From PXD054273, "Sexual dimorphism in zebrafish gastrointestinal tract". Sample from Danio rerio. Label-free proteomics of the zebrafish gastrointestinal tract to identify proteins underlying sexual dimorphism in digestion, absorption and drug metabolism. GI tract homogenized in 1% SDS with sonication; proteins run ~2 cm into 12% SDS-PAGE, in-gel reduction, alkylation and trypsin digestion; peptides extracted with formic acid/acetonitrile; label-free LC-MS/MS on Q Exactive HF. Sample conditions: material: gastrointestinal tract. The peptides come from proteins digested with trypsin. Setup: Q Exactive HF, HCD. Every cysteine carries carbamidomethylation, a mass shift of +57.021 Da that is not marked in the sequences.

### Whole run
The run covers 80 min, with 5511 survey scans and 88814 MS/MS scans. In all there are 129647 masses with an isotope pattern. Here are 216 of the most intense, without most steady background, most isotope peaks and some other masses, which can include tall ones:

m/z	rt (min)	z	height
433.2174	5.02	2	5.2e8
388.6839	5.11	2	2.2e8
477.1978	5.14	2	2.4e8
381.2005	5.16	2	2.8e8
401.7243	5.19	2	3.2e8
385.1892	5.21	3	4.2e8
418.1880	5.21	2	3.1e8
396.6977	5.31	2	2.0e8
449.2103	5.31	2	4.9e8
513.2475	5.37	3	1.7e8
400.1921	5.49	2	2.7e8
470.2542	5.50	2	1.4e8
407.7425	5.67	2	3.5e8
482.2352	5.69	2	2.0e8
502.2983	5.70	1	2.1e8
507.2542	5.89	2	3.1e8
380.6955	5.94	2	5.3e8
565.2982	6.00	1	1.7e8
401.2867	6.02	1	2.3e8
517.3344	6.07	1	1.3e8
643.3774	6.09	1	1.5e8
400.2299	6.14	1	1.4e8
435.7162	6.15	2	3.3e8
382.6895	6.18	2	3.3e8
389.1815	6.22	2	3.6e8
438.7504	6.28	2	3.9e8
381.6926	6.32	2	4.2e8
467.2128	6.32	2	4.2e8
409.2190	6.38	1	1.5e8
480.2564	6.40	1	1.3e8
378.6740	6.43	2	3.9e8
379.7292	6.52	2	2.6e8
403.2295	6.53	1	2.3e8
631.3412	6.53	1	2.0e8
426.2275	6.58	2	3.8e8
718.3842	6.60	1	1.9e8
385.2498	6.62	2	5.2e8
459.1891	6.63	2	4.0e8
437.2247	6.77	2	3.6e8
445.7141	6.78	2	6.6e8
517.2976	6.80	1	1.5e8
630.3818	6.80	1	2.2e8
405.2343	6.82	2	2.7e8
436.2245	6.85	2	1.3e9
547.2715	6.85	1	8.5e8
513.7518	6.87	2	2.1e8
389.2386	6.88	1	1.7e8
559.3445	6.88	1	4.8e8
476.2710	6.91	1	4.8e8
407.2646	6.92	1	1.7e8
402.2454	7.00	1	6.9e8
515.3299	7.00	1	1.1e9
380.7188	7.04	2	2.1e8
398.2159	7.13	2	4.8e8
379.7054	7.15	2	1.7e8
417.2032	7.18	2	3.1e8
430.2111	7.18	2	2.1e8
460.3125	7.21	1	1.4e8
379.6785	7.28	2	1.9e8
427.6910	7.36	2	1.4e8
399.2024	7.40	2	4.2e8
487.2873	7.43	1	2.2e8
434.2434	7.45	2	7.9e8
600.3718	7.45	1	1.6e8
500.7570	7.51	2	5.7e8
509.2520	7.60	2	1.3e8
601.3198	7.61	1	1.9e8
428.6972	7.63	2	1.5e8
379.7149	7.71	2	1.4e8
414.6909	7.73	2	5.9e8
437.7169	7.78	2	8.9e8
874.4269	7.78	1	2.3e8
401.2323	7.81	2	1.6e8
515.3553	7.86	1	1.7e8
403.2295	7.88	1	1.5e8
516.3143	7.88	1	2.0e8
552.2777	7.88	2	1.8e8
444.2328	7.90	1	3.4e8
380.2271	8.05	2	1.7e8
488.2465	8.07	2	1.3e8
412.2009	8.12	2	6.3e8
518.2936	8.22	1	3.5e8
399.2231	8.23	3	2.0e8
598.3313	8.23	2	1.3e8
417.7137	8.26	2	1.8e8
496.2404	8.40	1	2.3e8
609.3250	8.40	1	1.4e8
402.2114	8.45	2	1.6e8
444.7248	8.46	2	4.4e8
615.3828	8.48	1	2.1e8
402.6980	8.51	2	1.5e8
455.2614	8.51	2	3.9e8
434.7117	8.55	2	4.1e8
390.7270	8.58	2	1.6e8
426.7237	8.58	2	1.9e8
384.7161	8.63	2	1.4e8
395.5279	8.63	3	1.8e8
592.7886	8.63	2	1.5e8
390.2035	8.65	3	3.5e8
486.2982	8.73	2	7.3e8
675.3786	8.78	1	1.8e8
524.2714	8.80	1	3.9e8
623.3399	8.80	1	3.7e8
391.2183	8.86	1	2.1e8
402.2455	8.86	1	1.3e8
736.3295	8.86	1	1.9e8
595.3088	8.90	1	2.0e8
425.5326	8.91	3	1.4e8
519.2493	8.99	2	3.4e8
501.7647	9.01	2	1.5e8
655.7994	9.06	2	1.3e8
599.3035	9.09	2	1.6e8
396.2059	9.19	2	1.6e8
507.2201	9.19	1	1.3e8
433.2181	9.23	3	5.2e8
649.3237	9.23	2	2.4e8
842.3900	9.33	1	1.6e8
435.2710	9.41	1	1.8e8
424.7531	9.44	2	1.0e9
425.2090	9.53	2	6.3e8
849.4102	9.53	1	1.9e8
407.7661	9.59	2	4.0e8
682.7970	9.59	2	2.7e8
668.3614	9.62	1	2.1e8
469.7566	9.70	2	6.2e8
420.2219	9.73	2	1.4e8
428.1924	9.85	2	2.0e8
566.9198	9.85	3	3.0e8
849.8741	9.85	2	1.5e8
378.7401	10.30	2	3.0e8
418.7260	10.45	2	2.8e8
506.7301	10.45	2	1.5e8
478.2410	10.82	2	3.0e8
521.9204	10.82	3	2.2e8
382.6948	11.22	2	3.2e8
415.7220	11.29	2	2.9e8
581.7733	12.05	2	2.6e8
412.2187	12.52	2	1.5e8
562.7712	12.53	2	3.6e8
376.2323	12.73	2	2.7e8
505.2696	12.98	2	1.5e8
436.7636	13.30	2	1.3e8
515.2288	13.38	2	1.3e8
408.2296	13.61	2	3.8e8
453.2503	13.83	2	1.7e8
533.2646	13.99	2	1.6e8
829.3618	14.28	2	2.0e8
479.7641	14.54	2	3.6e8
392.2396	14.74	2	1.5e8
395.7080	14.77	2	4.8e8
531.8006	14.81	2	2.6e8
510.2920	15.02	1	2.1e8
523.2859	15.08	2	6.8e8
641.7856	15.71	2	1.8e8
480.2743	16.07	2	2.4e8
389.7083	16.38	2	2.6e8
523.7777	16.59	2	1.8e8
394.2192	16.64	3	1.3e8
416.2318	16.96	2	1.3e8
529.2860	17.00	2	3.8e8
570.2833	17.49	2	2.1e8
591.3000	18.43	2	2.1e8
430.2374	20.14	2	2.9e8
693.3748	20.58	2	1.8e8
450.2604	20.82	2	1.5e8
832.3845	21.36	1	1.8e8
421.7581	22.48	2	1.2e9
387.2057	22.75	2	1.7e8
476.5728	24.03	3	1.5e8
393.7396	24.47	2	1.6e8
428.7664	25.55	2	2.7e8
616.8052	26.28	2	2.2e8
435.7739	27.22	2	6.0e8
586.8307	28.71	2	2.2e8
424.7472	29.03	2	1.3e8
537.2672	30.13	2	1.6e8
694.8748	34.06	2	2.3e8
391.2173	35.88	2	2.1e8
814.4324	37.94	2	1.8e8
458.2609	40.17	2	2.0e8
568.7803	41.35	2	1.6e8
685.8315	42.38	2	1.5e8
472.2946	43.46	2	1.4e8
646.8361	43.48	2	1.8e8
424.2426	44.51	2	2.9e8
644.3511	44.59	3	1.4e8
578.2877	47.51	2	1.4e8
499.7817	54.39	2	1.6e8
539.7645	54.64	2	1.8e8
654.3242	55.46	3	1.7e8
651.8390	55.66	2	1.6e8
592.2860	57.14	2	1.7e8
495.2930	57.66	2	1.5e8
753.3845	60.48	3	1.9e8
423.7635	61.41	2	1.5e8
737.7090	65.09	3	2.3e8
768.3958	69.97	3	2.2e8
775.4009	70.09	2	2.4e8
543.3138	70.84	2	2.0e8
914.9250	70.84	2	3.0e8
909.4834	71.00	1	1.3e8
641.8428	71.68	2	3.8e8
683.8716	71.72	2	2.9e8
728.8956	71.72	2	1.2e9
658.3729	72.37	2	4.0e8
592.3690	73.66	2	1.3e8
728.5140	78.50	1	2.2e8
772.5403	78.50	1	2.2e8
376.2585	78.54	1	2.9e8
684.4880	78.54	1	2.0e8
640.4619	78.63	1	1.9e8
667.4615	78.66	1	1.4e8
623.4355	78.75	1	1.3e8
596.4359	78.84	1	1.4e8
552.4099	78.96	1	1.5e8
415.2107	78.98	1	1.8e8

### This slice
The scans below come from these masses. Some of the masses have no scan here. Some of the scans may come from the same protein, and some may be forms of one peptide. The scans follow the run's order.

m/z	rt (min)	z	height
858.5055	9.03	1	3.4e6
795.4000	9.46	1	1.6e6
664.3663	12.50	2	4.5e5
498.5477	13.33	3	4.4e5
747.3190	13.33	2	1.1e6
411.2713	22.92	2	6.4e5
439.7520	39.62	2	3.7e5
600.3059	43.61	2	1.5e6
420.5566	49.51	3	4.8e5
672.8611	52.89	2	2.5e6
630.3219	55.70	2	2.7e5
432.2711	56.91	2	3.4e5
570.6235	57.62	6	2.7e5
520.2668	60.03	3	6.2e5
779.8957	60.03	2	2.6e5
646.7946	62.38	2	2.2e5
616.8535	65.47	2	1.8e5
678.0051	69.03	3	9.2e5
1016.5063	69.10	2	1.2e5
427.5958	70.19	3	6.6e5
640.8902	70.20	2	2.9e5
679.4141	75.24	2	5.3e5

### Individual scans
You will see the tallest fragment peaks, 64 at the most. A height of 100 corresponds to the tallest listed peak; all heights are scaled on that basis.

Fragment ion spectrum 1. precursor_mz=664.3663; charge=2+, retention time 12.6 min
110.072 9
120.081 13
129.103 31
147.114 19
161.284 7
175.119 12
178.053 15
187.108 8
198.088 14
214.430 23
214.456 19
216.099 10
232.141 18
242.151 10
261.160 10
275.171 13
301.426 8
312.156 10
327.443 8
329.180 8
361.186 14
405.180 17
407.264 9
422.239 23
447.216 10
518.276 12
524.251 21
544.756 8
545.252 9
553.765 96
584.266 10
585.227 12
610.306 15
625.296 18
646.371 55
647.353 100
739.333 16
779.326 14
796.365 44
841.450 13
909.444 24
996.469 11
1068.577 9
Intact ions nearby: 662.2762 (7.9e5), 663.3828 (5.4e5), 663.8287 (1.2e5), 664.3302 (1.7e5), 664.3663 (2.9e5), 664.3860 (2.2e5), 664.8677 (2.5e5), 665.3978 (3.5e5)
ID: not identified

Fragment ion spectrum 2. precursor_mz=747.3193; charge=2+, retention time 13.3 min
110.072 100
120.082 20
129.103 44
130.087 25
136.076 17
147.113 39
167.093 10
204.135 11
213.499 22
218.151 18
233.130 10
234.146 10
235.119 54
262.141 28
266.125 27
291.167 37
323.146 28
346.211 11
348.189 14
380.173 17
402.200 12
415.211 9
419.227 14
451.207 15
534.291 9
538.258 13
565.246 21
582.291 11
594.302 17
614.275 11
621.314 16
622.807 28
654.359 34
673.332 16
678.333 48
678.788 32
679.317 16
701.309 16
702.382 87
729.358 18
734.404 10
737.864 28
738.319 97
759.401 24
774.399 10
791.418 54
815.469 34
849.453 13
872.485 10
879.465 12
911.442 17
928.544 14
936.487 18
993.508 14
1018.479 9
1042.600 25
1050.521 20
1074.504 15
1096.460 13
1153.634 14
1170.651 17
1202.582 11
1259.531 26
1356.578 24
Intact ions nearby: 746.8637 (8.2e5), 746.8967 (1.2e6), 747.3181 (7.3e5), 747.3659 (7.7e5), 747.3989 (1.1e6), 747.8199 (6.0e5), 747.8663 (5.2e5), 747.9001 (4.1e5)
ID: HPYDNNTNFEDK
Reliability: 0.99
Close rivals: none found
Peak annotations: 110.07 imm. H, 120.08 imm. F, 129.10 y(1)-18, 130.09 y(1)-17, 136.08 imm. Y, 147.11 y(1), 235.12 b(2), 262.14 y(2), 380.17 b(3)-18, 538.26 y(4), 678.79 y(11)^2, 738.32 precursor-18^2, 1096.46 y(9), 1259.53 y(10), 1356.58 y(11)

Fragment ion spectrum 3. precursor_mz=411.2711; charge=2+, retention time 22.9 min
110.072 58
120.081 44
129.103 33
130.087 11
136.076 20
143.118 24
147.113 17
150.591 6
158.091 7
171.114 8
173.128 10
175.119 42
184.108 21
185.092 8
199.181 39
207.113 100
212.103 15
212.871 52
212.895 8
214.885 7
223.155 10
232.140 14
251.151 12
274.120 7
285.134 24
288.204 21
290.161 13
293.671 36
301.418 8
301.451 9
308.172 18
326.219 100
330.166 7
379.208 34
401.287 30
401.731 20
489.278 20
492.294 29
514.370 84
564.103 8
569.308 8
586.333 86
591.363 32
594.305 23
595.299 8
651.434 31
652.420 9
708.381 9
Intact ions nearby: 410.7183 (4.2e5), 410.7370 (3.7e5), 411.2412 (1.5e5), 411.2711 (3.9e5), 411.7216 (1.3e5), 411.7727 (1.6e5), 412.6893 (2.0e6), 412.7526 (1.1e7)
ID: AVHLLLR
Reliability: 0.99
Close rivals: none found
Peak annotations: 110.07 imm. H, 143.12 a(2), 158.09 y(1)-17, 171.11 b(2), 175.12 y(1), 288.20 y(2), 290.16 b(3)-18, 308.17 b(3), 326.22 y(5)^2, 401.29 y(3), 514.37 y(4), 651.43 y(5)

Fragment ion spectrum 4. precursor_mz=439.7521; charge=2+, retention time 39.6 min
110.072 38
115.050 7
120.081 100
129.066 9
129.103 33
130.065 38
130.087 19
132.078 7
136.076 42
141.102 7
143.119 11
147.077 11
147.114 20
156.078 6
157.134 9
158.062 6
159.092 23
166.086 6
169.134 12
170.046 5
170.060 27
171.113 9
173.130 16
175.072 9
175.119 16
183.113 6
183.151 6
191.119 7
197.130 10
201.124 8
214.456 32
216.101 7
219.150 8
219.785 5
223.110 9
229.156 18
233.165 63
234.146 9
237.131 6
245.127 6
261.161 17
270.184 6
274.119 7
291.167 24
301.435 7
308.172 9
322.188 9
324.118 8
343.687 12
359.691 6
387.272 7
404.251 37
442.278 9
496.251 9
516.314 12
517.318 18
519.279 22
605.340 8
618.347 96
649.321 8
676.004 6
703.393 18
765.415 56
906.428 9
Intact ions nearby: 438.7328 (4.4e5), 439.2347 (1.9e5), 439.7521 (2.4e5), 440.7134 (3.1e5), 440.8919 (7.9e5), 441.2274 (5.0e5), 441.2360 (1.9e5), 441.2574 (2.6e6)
ID: IFVDLGSK
Reliability: 0.99
Close rivals: none found
Peak annotations: 120.08 imm. F, 129.10 y(1)-18, 130.09 y(1)-17, 143.12 LG-28 internal, 147.11 y(1), 171.11 LG internal, 233.17 a(2), 234.15 y(2), 261.16 b(2), 291.17 y(3), 404.25 y(4), 519.28 y(5), 618.35 y(6), 765.42 y(7)

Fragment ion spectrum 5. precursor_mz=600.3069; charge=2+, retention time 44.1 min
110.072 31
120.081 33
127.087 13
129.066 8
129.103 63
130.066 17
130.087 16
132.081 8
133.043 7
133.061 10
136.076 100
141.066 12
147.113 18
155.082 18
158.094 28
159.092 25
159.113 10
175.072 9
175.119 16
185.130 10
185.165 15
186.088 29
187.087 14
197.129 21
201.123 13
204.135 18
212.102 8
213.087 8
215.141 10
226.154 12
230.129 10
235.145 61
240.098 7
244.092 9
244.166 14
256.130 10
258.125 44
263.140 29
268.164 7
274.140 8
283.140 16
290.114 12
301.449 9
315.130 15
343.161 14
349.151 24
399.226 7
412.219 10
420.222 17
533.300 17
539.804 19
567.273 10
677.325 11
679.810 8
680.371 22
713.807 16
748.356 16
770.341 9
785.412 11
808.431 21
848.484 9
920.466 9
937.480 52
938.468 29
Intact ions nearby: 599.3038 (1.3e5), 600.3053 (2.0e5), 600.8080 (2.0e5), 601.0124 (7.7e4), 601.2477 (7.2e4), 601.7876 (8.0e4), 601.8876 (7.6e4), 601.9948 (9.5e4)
ID: YVEQFLSGTR
Reliability: 0.99
Close rivals: none found
Peak annotations: 120.08 imm. F, 136.08 imm. Y, 158.09 y(1)-17, 175.12 y(1), 235.15 a(2), 263.14 b(2), 420.22 y(4), 533.30 y(5), 680.37 y(6), 808.43 y(7), 937.48 y(8)

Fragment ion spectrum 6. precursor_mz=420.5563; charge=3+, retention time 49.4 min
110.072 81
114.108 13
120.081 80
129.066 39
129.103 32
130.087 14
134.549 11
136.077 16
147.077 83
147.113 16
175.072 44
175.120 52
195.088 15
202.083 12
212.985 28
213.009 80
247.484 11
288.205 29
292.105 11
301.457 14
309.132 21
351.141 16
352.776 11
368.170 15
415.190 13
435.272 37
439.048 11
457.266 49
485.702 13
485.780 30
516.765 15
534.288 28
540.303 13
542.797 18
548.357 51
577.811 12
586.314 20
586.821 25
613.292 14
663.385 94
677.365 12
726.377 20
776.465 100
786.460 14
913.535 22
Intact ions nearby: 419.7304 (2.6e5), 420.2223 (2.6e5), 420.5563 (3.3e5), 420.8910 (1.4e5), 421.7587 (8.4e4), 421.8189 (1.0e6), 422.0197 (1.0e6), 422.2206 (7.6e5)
ID: SSNGHLDLFLR via the M+1 peak
Reliability: 0.99
Close rivals: none found
Peak annotations: 110.07 imm. H, 120.08 imm. F, 147.08 a(2), 175.07 b(2), 175.12 y(1), 195.09 GH internal, 202.08 SN internal, 288.21 y(2), 309.13 NGH internal, 435.27 y(3), 457.27 y(7)^2, 485.78 y(8)^2, 534.29 y(9)-17^2, 542.80 y(9)^2, 548.36 y(4), 577.81 y(10)-17^2, 586.31 y(10)^2, 586.82 y(10)^2+i, 663.39 y(5), 776.47 y(6), 913.54 y(7)

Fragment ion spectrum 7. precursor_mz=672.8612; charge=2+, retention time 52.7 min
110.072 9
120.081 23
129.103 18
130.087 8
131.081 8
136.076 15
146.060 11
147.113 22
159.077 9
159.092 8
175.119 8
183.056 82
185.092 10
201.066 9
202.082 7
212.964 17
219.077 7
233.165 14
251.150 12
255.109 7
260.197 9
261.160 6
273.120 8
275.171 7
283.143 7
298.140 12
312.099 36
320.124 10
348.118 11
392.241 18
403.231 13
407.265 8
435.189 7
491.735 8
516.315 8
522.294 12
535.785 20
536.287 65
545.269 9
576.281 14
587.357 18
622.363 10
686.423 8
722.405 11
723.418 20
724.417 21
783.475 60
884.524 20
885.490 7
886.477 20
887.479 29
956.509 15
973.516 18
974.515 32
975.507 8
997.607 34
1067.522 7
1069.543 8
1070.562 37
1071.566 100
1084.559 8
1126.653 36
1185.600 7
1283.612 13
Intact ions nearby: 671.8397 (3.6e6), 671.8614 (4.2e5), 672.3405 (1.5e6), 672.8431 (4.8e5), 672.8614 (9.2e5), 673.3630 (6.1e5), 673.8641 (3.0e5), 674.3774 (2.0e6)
ID: LFQDLLTHTEK
Reliability: 0.90
Close rivals: none found
Peak annotations: 110.07 imm. H, 120.08 imm. F, 129.10 y(1)-18, 130.09 y(1)-17, 147.11 y(1), 233.17 a(2), 261.16 b(2), 956.51 y(8), 1067.52 y(9)-17, 1084.56 y(9)
Probable co-eluting peptide: ASNPSYTVDFIK, 2+, precursor 671.34. Ions: 159.08 b(2), 260.20 y(2), 273.12 b(3), 407.27 y(3), 522.29 y(4), 722.41 y(6)

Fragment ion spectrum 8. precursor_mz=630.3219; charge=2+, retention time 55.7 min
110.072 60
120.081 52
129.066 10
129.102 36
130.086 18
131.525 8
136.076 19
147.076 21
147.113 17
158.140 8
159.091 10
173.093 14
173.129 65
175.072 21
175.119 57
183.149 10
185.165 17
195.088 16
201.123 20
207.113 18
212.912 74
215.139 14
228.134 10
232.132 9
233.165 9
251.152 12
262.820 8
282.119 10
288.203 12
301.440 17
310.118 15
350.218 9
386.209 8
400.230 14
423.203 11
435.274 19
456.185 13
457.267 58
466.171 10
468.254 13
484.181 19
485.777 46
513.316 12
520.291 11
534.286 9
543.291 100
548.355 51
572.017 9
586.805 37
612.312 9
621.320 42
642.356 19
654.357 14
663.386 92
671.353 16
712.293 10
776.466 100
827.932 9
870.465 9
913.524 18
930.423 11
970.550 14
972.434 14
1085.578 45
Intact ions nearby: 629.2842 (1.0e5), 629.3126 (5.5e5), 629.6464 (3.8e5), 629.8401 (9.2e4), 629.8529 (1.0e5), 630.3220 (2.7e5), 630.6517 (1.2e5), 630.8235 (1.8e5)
ID: SSN[+0.9840]GHLDLFLR
Reliability: 0.99
Close rivals: none found
Peak annotations: 110.07 imm. H, 120.08 imm. F, 147.08 a(2), 175.07 b(2), 175.12 y(1), 195.09 GH internal, 251.15 HL internal, 288.20 y(2), 310.12 N[+0.9840]GH internal, 423.20 N[+0.9840]GHL internal, 435.27 y(3), 456.19 a(5), 457.27 y(7)^2, 466.17 b(5)-18, 484.18 b(5), 485.78 y(8)^2, 534.29 y(9)-18^2, 543.29 y(9)^2, 548.36 y(4), 586.81 y(10)^2, 621.32 precursor-18^2, 663.39 y(5), 712.29 b(7), 776.47 y(6), 913.52 y(7), 970.55 y(8), 972.43 b(9), 1085.58 y(9)

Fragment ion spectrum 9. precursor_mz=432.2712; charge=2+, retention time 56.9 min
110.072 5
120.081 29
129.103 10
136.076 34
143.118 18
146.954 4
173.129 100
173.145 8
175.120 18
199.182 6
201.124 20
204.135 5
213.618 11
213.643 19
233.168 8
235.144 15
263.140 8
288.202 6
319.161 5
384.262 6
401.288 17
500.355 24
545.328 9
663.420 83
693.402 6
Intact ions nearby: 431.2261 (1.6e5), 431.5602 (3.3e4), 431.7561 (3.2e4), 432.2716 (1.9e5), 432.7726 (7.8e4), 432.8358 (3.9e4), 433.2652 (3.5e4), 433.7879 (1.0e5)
ID: SLYVLLR
Reliability: 0.99
Close rivals: none found
Peak annotations: 136.08 imm. Y, 173.13 a(2), 175.12 y(1), 201.12 b(2), 235.14 YV-28 internal, 263.14 YV internal, 288.20 y(2), 384.26 y(3)-17, 401.29 y(3), 500.36 y(4), 663.42 y(5)

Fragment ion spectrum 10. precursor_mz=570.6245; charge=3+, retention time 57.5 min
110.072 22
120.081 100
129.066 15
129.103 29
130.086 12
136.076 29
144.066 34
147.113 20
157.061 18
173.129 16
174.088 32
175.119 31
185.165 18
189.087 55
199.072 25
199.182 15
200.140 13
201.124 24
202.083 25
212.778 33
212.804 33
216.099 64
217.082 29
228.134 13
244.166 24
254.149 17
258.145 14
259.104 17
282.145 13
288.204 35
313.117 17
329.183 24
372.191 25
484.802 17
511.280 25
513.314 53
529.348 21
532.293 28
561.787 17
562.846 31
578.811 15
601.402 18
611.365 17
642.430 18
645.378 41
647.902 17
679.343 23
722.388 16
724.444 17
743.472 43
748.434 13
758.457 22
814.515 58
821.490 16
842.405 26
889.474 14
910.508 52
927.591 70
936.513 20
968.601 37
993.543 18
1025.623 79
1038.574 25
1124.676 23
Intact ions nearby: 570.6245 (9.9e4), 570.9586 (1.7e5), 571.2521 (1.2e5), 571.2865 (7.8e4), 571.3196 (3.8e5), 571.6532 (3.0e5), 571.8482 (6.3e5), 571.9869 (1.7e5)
ID: NSN[+0.9840]GANLQGELSHVIR
Reliability: 0.60
Close rivals: NSNGAN[+0.9840]LQGELSHVIR (0.10)
Peak annotations, taking the likeliest candidate: 110.07 imm. H, 174.09 a(2), 175.12 y(1), 202.08 b(2), 288.20 y(2), 511.28 y(9)-17^2, 611.37 y(5), 724.44 y(6), 910.51 y(8), 1038.57 y(9)

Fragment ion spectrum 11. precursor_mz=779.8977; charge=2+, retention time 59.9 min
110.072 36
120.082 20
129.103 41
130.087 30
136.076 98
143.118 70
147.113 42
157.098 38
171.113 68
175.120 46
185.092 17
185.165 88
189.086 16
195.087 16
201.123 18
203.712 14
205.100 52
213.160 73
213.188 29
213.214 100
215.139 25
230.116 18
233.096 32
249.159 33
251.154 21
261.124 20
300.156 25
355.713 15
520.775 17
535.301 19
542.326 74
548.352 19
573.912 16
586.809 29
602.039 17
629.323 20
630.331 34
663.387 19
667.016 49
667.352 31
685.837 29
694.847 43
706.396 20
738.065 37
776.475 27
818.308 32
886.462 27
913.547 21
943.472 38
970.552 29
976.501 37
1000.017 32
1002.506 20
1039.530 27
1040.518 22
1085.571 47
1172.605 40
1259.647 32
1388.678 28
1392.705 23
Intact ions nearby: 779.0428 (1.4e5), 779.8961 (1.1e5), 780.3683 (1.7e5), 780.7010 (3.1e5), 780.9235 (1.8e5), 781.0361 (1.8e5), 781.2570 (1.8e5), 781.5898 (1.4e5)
Against scan 8, the neutral mass is about 299.15 Da heavier. The peaks in common include that scan's y(1), y(4), y(5), y(6), y(8), y(9) and y(10)^2.
ID: AVESSN[+0.9840]GHLDLFLR
Reliability: 0.99
Close rivals: none found
Peak annotations: 110.07 imm. H, 120.08 imm. F, 143.12 a(2), 171.11 b(2), 175.12 y(1), 300.16 b(3), 548.35 y(4), 586.81 y(10)^2, 630.33 y(11)^2, 663.39 y(5), 685.84 y(12)-18^2, 694.85 y(12)^2, 776.48 y(6), 970.55 y(8), 1085.57 y(9), 1172.61 y(10), 1259.65 y(11), 1388.68 y(12)

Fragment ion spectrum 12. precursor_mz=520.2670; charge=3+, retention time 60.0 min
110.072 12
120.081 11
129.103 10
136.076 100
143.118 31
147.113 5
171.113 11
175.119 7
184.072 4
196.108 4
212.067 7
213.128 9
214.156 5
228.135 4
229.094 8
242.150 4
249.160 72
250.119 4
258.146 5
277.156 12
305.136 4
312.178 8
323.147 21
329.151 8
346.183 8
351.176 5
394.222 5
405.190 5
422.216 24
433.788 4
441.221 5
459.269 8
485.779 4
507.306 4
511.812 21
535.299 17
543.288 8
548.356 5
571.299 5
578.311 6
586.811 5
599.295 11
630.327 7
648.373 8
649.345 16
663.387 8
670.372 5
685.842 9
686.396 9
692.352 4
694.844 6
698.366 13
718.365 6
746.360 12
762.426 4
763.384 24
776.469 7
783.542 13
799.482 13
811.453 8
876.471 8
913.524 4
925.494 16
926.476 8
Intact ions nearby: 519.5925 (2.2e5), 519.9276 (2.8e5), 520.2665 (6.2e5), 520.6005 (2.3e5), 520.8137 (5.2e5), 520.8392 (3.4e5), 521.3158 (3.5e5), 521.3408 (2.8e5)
The same neutral mass as scan 11, in a different charge state and at about the same time. Shared peaks include scan 11's b(2), y(1), y(4), y(5), y(6), y(10)^2, y(11)^2 and y(12)^2.
ID: AVESSN[+0.9840]GHLDLFLR
Reliability: 0.98
Close rivals: none found
Peak annotations: 110.07 imm. H, 120.08 imm. F, 143.12 a(2), 171.11 b(2), 175.12 y(1), 485.78 y(8)^2, 543.29 y(9)^2, 548.36 y(4), 586.81 y(10)^2, 630.33 y(11)^2, 663.39 y(5), 685.84 y(12)-18^2, 694.84 y(12)^2, 776.47 y(6), 913.52 y(7)

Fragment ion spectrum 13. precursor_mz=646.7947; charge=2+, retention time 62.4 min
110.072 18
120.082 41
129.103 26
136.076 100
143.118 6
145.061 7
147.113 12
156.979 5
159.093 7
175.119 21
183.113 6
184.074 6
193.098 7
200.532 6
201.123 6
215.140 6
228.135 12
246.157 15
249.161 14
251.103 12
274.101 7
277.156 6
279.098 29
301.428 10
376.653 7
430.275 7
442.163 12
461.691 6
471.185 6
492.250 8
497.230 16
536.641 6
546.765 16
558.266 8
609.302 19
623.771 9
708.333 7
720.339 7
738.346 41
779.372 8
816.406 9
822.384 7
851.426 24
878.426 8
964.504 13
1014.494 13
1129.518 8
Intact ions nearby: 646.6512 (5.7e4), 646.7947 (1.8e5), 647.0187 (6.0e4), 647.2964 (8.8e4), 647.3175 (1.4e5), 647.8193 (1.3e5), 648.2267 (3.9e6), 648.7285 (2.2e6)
ID: YDYLEFTDAR
Reliability: 0.99
Close rivals: none found
Peak annotations: 120.08 imm. F, 136.08 imm. Y, 175.12 y(1), 246.16 y(2), 249.16 YL-28 internal, 251.10 a(2), 277.16 YL internal, 279.10 b(2), 442.16 b(3), 609.30 y(5), 720.34 y(6)-18, 738.35 y(6), 851.43 y(7), 1014.49 y(8), 1129.52 y(9)

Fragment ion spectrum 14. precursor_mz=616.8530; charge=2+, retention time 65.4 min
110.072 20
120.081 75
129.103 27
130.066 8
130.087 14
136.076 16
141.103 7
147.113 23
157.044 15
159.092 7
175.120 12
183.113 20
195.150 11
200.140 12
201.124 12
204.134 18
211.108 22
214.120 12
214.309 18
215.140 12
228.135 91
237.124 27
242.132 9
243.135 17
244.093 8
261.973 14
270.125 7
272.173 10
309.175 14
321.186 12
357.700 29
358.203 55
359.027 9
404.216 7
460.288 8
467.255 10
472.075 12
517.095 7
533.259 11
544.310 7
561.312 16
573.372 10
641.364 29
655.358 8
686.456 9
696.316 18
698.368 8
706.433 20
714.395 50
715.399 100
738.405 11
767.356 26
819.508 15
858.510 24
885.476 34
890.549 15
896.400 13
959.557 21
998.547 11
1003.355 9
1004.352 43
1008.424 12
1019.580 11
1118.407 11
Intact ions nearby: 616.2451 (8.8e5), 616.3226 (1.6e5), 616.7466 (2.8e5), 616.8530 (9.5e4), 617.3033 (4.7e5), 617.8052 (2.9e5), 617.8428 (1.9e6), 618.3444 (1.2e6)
ID: VNEAIAILYAR
Reliability: 0.90
Close rivals: none found
Peak annotations: 136.08 imm. Y, 175.12 y(1), 214.12 b(2), 706.43 y(6), 819.51 y(7), 890.55 y(8), 1019.58 y(9)
Probable co-eluting peptide: AGFTGDILLTAR, 2+, precursor 617.84. Ions: 460.29 y(4), 573.37 y(5), 686.46 y(6), 858.51 y(8), 959.56 y(9)

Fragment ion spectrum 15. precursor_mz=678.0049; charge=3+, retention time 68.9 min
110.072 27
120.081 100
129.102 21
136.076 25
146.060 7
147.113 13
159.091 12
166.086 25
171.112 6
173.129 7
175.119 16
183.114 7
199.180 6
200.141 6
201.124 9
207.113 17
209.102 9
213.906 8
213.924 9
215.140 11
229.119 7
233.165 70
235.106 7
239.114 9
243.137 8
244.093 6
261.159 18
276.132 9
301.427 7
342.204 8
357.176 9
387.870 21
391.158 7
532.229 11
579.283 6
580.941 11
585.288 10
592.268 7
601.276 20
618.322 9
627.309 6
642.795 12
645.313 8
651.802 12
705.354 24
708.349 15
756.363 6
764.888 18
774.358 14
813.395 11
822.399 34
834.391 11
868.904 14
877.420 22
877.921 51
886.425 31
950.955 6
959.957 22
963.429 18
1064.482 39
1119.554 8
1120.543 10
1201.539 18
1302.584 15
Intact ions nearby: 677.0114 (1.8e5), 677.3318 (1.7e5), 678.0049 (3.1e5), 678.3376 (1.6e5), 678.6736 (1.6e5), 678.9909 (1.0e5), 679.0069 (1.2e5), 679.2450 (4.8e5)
ID: LFQDLLTHTEESSENIR
Reliability: 0.99
Close rivals: none found
Peak annotations: 110.07 imm. H, 120.08 imm. F, 175.12 y(1), 201.12 DL-28 internal, 215.14 LT internal, 229.12 DL internal, 233.17 a(2), 239.11 TH internal, 244.09 QD internal, 261.16 b(2), 276.13 FQ internal, 342.20 DLL internal, 357.18 QDL internal, 391.16 FQD internal, 592.27 y(10)-18^2, 601.28 y(10)^2, 618.32 y(5), 642.80 y(11)-18^2, 651.80 y(11)^2, 705.35 y(6), 708.35 y(12)^2, 756.36 y(13)-17^2, 764.89 y(13)^2, 813.40 y(14)-18^2, 822.40 y(14)^2, 834.39 y(7), 877.42 y(15)-18^2, 877.92 y(15)-17^2, 886.43 y(15)^2, 950.96 y(16)-18^2, 959.96 y(16)^2, 963.43 y(8), 1064.48 y(9), 1201.54 y(10), 1302.58 y(11)

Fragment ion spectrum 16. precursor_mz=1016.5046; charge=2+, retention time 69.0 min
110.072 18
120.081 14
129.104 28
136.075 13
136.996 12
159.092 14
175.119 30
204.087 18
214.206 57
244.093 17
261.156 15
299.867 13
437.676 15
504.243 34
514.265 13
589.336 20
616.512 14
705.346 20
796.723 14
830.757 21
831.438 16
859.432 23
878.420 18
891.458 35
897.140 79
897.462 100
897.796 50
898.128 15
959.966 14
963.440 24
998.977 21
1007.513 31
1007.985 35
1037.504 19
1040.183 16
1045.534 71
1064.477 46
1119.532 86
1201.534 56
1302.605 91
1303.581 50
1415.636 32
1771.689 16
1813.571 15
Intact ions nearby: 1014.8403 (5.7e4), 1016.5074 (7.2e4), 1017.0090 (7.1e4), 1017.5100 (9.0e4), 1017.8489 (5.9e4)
The same neutral mass as scan 15, in a different charge state and at about the same time. The peaks in common include scan 15's b(2), y(1), y(6), y(8), y(9), y(10), y(11) and y(16)^2.
ID: LFQDLLTHTEESSENIR
Reliability: 0.99
Close rivals: none found
Peak annotations: 110.07 imm. H, 120.08 imm. F, 175.12 y(1), 261.16 b(2), 504.24 b(4), 514.27 y(4)-17, 705.35 y(6), 959.97 y(16)^2, 963.44 y(8), 1007.51 precursor-18^2, 1007.99 precursor-17^2, 1064.48 y(9), 1201.53 y(10), 1302.61 y(11)

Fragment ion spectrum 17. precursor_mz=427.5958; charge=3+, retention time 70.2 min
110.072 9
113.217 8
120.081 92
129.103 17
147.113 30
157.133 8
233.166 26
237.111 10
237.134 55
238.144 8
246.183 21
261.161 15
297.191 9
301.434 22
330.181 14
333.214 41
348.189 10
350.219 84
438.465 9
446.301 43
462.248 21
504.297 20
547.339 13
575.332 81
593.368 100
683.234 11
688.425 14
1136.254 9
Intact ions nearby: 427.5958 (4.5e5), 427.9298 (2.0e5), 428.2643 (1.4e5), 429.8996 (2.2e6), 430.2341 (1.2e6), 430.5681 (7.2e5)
ID: VHIPGAIFLSVK
Reliability: 0.99
Close rivals: none found
Peak annotations: 110.07 imm. H, 120.08 imm. F, 129.10 y(1)-18, 147.11 y(1), 233.17 IF-28 internal, 237.13 b(2), 246.18 y(2), 261.16 IF internal, 297.19 y(5)^2, 333.21 y(3), 350.22 b(3), 446.30 y(4), 504.30 b(5), 547.34 a(6), 575.33 b(6), 593.37 y(5), 688.43 b(7)

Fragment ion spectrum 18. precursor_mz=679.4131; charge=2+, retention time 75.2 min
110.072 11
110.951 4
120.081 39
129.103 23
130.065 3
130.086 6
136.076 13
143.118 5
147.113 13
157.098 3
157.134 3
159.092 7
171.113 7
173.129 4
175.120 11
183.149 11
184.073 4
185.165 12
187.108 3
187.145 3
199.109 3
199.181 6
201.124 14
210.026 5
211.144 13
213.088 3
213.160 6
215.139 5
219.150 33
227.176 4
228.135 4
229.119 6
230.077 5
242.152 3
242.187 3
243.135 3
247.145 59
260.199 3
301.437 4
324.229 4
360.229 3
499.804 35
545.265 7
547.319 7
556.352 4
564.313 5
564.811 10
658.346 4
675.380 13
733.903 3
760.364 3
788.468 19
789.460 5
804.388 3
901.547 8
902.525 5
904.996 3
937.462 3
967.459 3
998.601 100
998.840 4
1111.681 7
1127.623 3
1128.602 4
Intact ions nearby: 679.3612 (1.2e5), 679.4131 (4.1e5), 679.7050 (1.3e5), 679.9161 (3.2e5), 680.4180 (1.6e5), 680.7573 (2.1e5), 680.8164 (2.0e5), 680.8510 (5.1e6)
ID: VFIPLLQSLTAR
Reliability: 0.99
Close rivals: none found
Peak annotations: 120.08 imm. F, 173.13 SL-28 internal, 175.12 y(1), 183.15 IP-28 internal, 187.15 LT-28 internal, 199.18 LL-28 internal, 201.12 SL internal, 211.14 IP internal, 215.14 LT internal, 219.15 a(2), 227.18 LL internal, 242.15 LQ internal, 247.15 b(2), 324.23 IPL internal, 360.23 b(3), 499.80 y(9)^2, 547.32 y(5), 675.38 y(6), 788.47 y(7), 901.55 y(8), 998.60 y(9), 1111.68 y(10)

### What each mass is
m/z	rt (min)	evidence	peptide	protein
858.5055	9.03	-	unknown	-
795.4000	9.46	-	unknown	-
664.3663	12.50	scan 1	unknown	-
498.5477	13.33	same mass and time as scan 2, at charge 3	HPYDNNTNFEDK	zzef1
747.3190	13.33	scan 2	HPYDNNTNFEDK	zzef1
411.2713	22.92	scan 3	AVHLLLR	zzef1
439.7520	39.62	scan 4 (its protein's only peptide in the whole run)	IFVDLGSK	plcb3 (rests on one peptide)
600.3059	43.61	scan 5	YVEQFLSGTR	zzef1
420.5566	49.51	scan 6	SSNGHLDLFLR via the M+1 peak	Uncharacterized protein isoform X1 (A0AC58JCM6)
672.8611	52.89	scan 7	LFQDLLTHTEK	a variant or close relative of Uncharacterized protein isoform X1 (A0AC58JCM6)
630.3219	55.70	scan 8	SSN[+0.9840]GHLDLFLR	Uncharacterized protein isoform X1 (A0AC58JCM6)
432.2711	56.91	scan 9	SLYVLLR	Uncharacterized protein isoform X1 (A0AC58JCM6)
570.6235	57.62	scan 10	NSN[+0.9840]GANLQGELSHVIR (uncertain)	zzef1, if the peptide is right
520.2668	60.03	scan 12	AVESSN[+0.9840]GHLDLFLR	Uncharacterized protein isoform X1 (A0AC58JCM6)
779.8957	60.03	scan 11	AVESSN[+0.9840]GHLDLFLR	Uncharacterized protein isoform X1 (A0AC58JCM6)
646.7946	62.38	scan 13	YDYLEFTDAR	zzef1
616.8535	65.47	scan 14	VNEAIAILYAR	zzef1
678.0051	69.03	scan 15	LFQDLLTHTEESSENIR	Uncharacterized protein isoform X1 (A0AC58JCM6)
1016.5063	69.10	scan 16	LFQDLLTHTEESSENIR	Uncharacterized protein isoform X1 (A0AC58JCM6)
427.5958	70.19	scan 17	VHIPGAIFLSVK	zzef1
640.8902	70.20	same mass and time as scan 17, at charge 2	VHIPGAIFLSVK	zzef1
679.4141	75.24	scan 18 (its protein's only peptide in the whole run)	VFIPLLQSLTAR	ei24 (rests on one peptide)

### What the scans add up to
- Scans 2, 3, 5, 13, 14 and 17: 6 peptides of Zinc finger ZZ-type and EF-hand domain-containing protein 1 isoform X1 (zzef1, A0A8M9P8V5). These scans cover residues 1038-1047, 1177-1186, 2688-2698, 2784-2807 and 2924-2930 of its 3038 residues. Scan 10 may belong here too.
- Scans 6, 7, 8, 9, 11, 12, 15 and 16: 5 peptides of Uncharacterized protein isoform X1 (LOC100536192, A0AC58JCM6) or of its close relatives.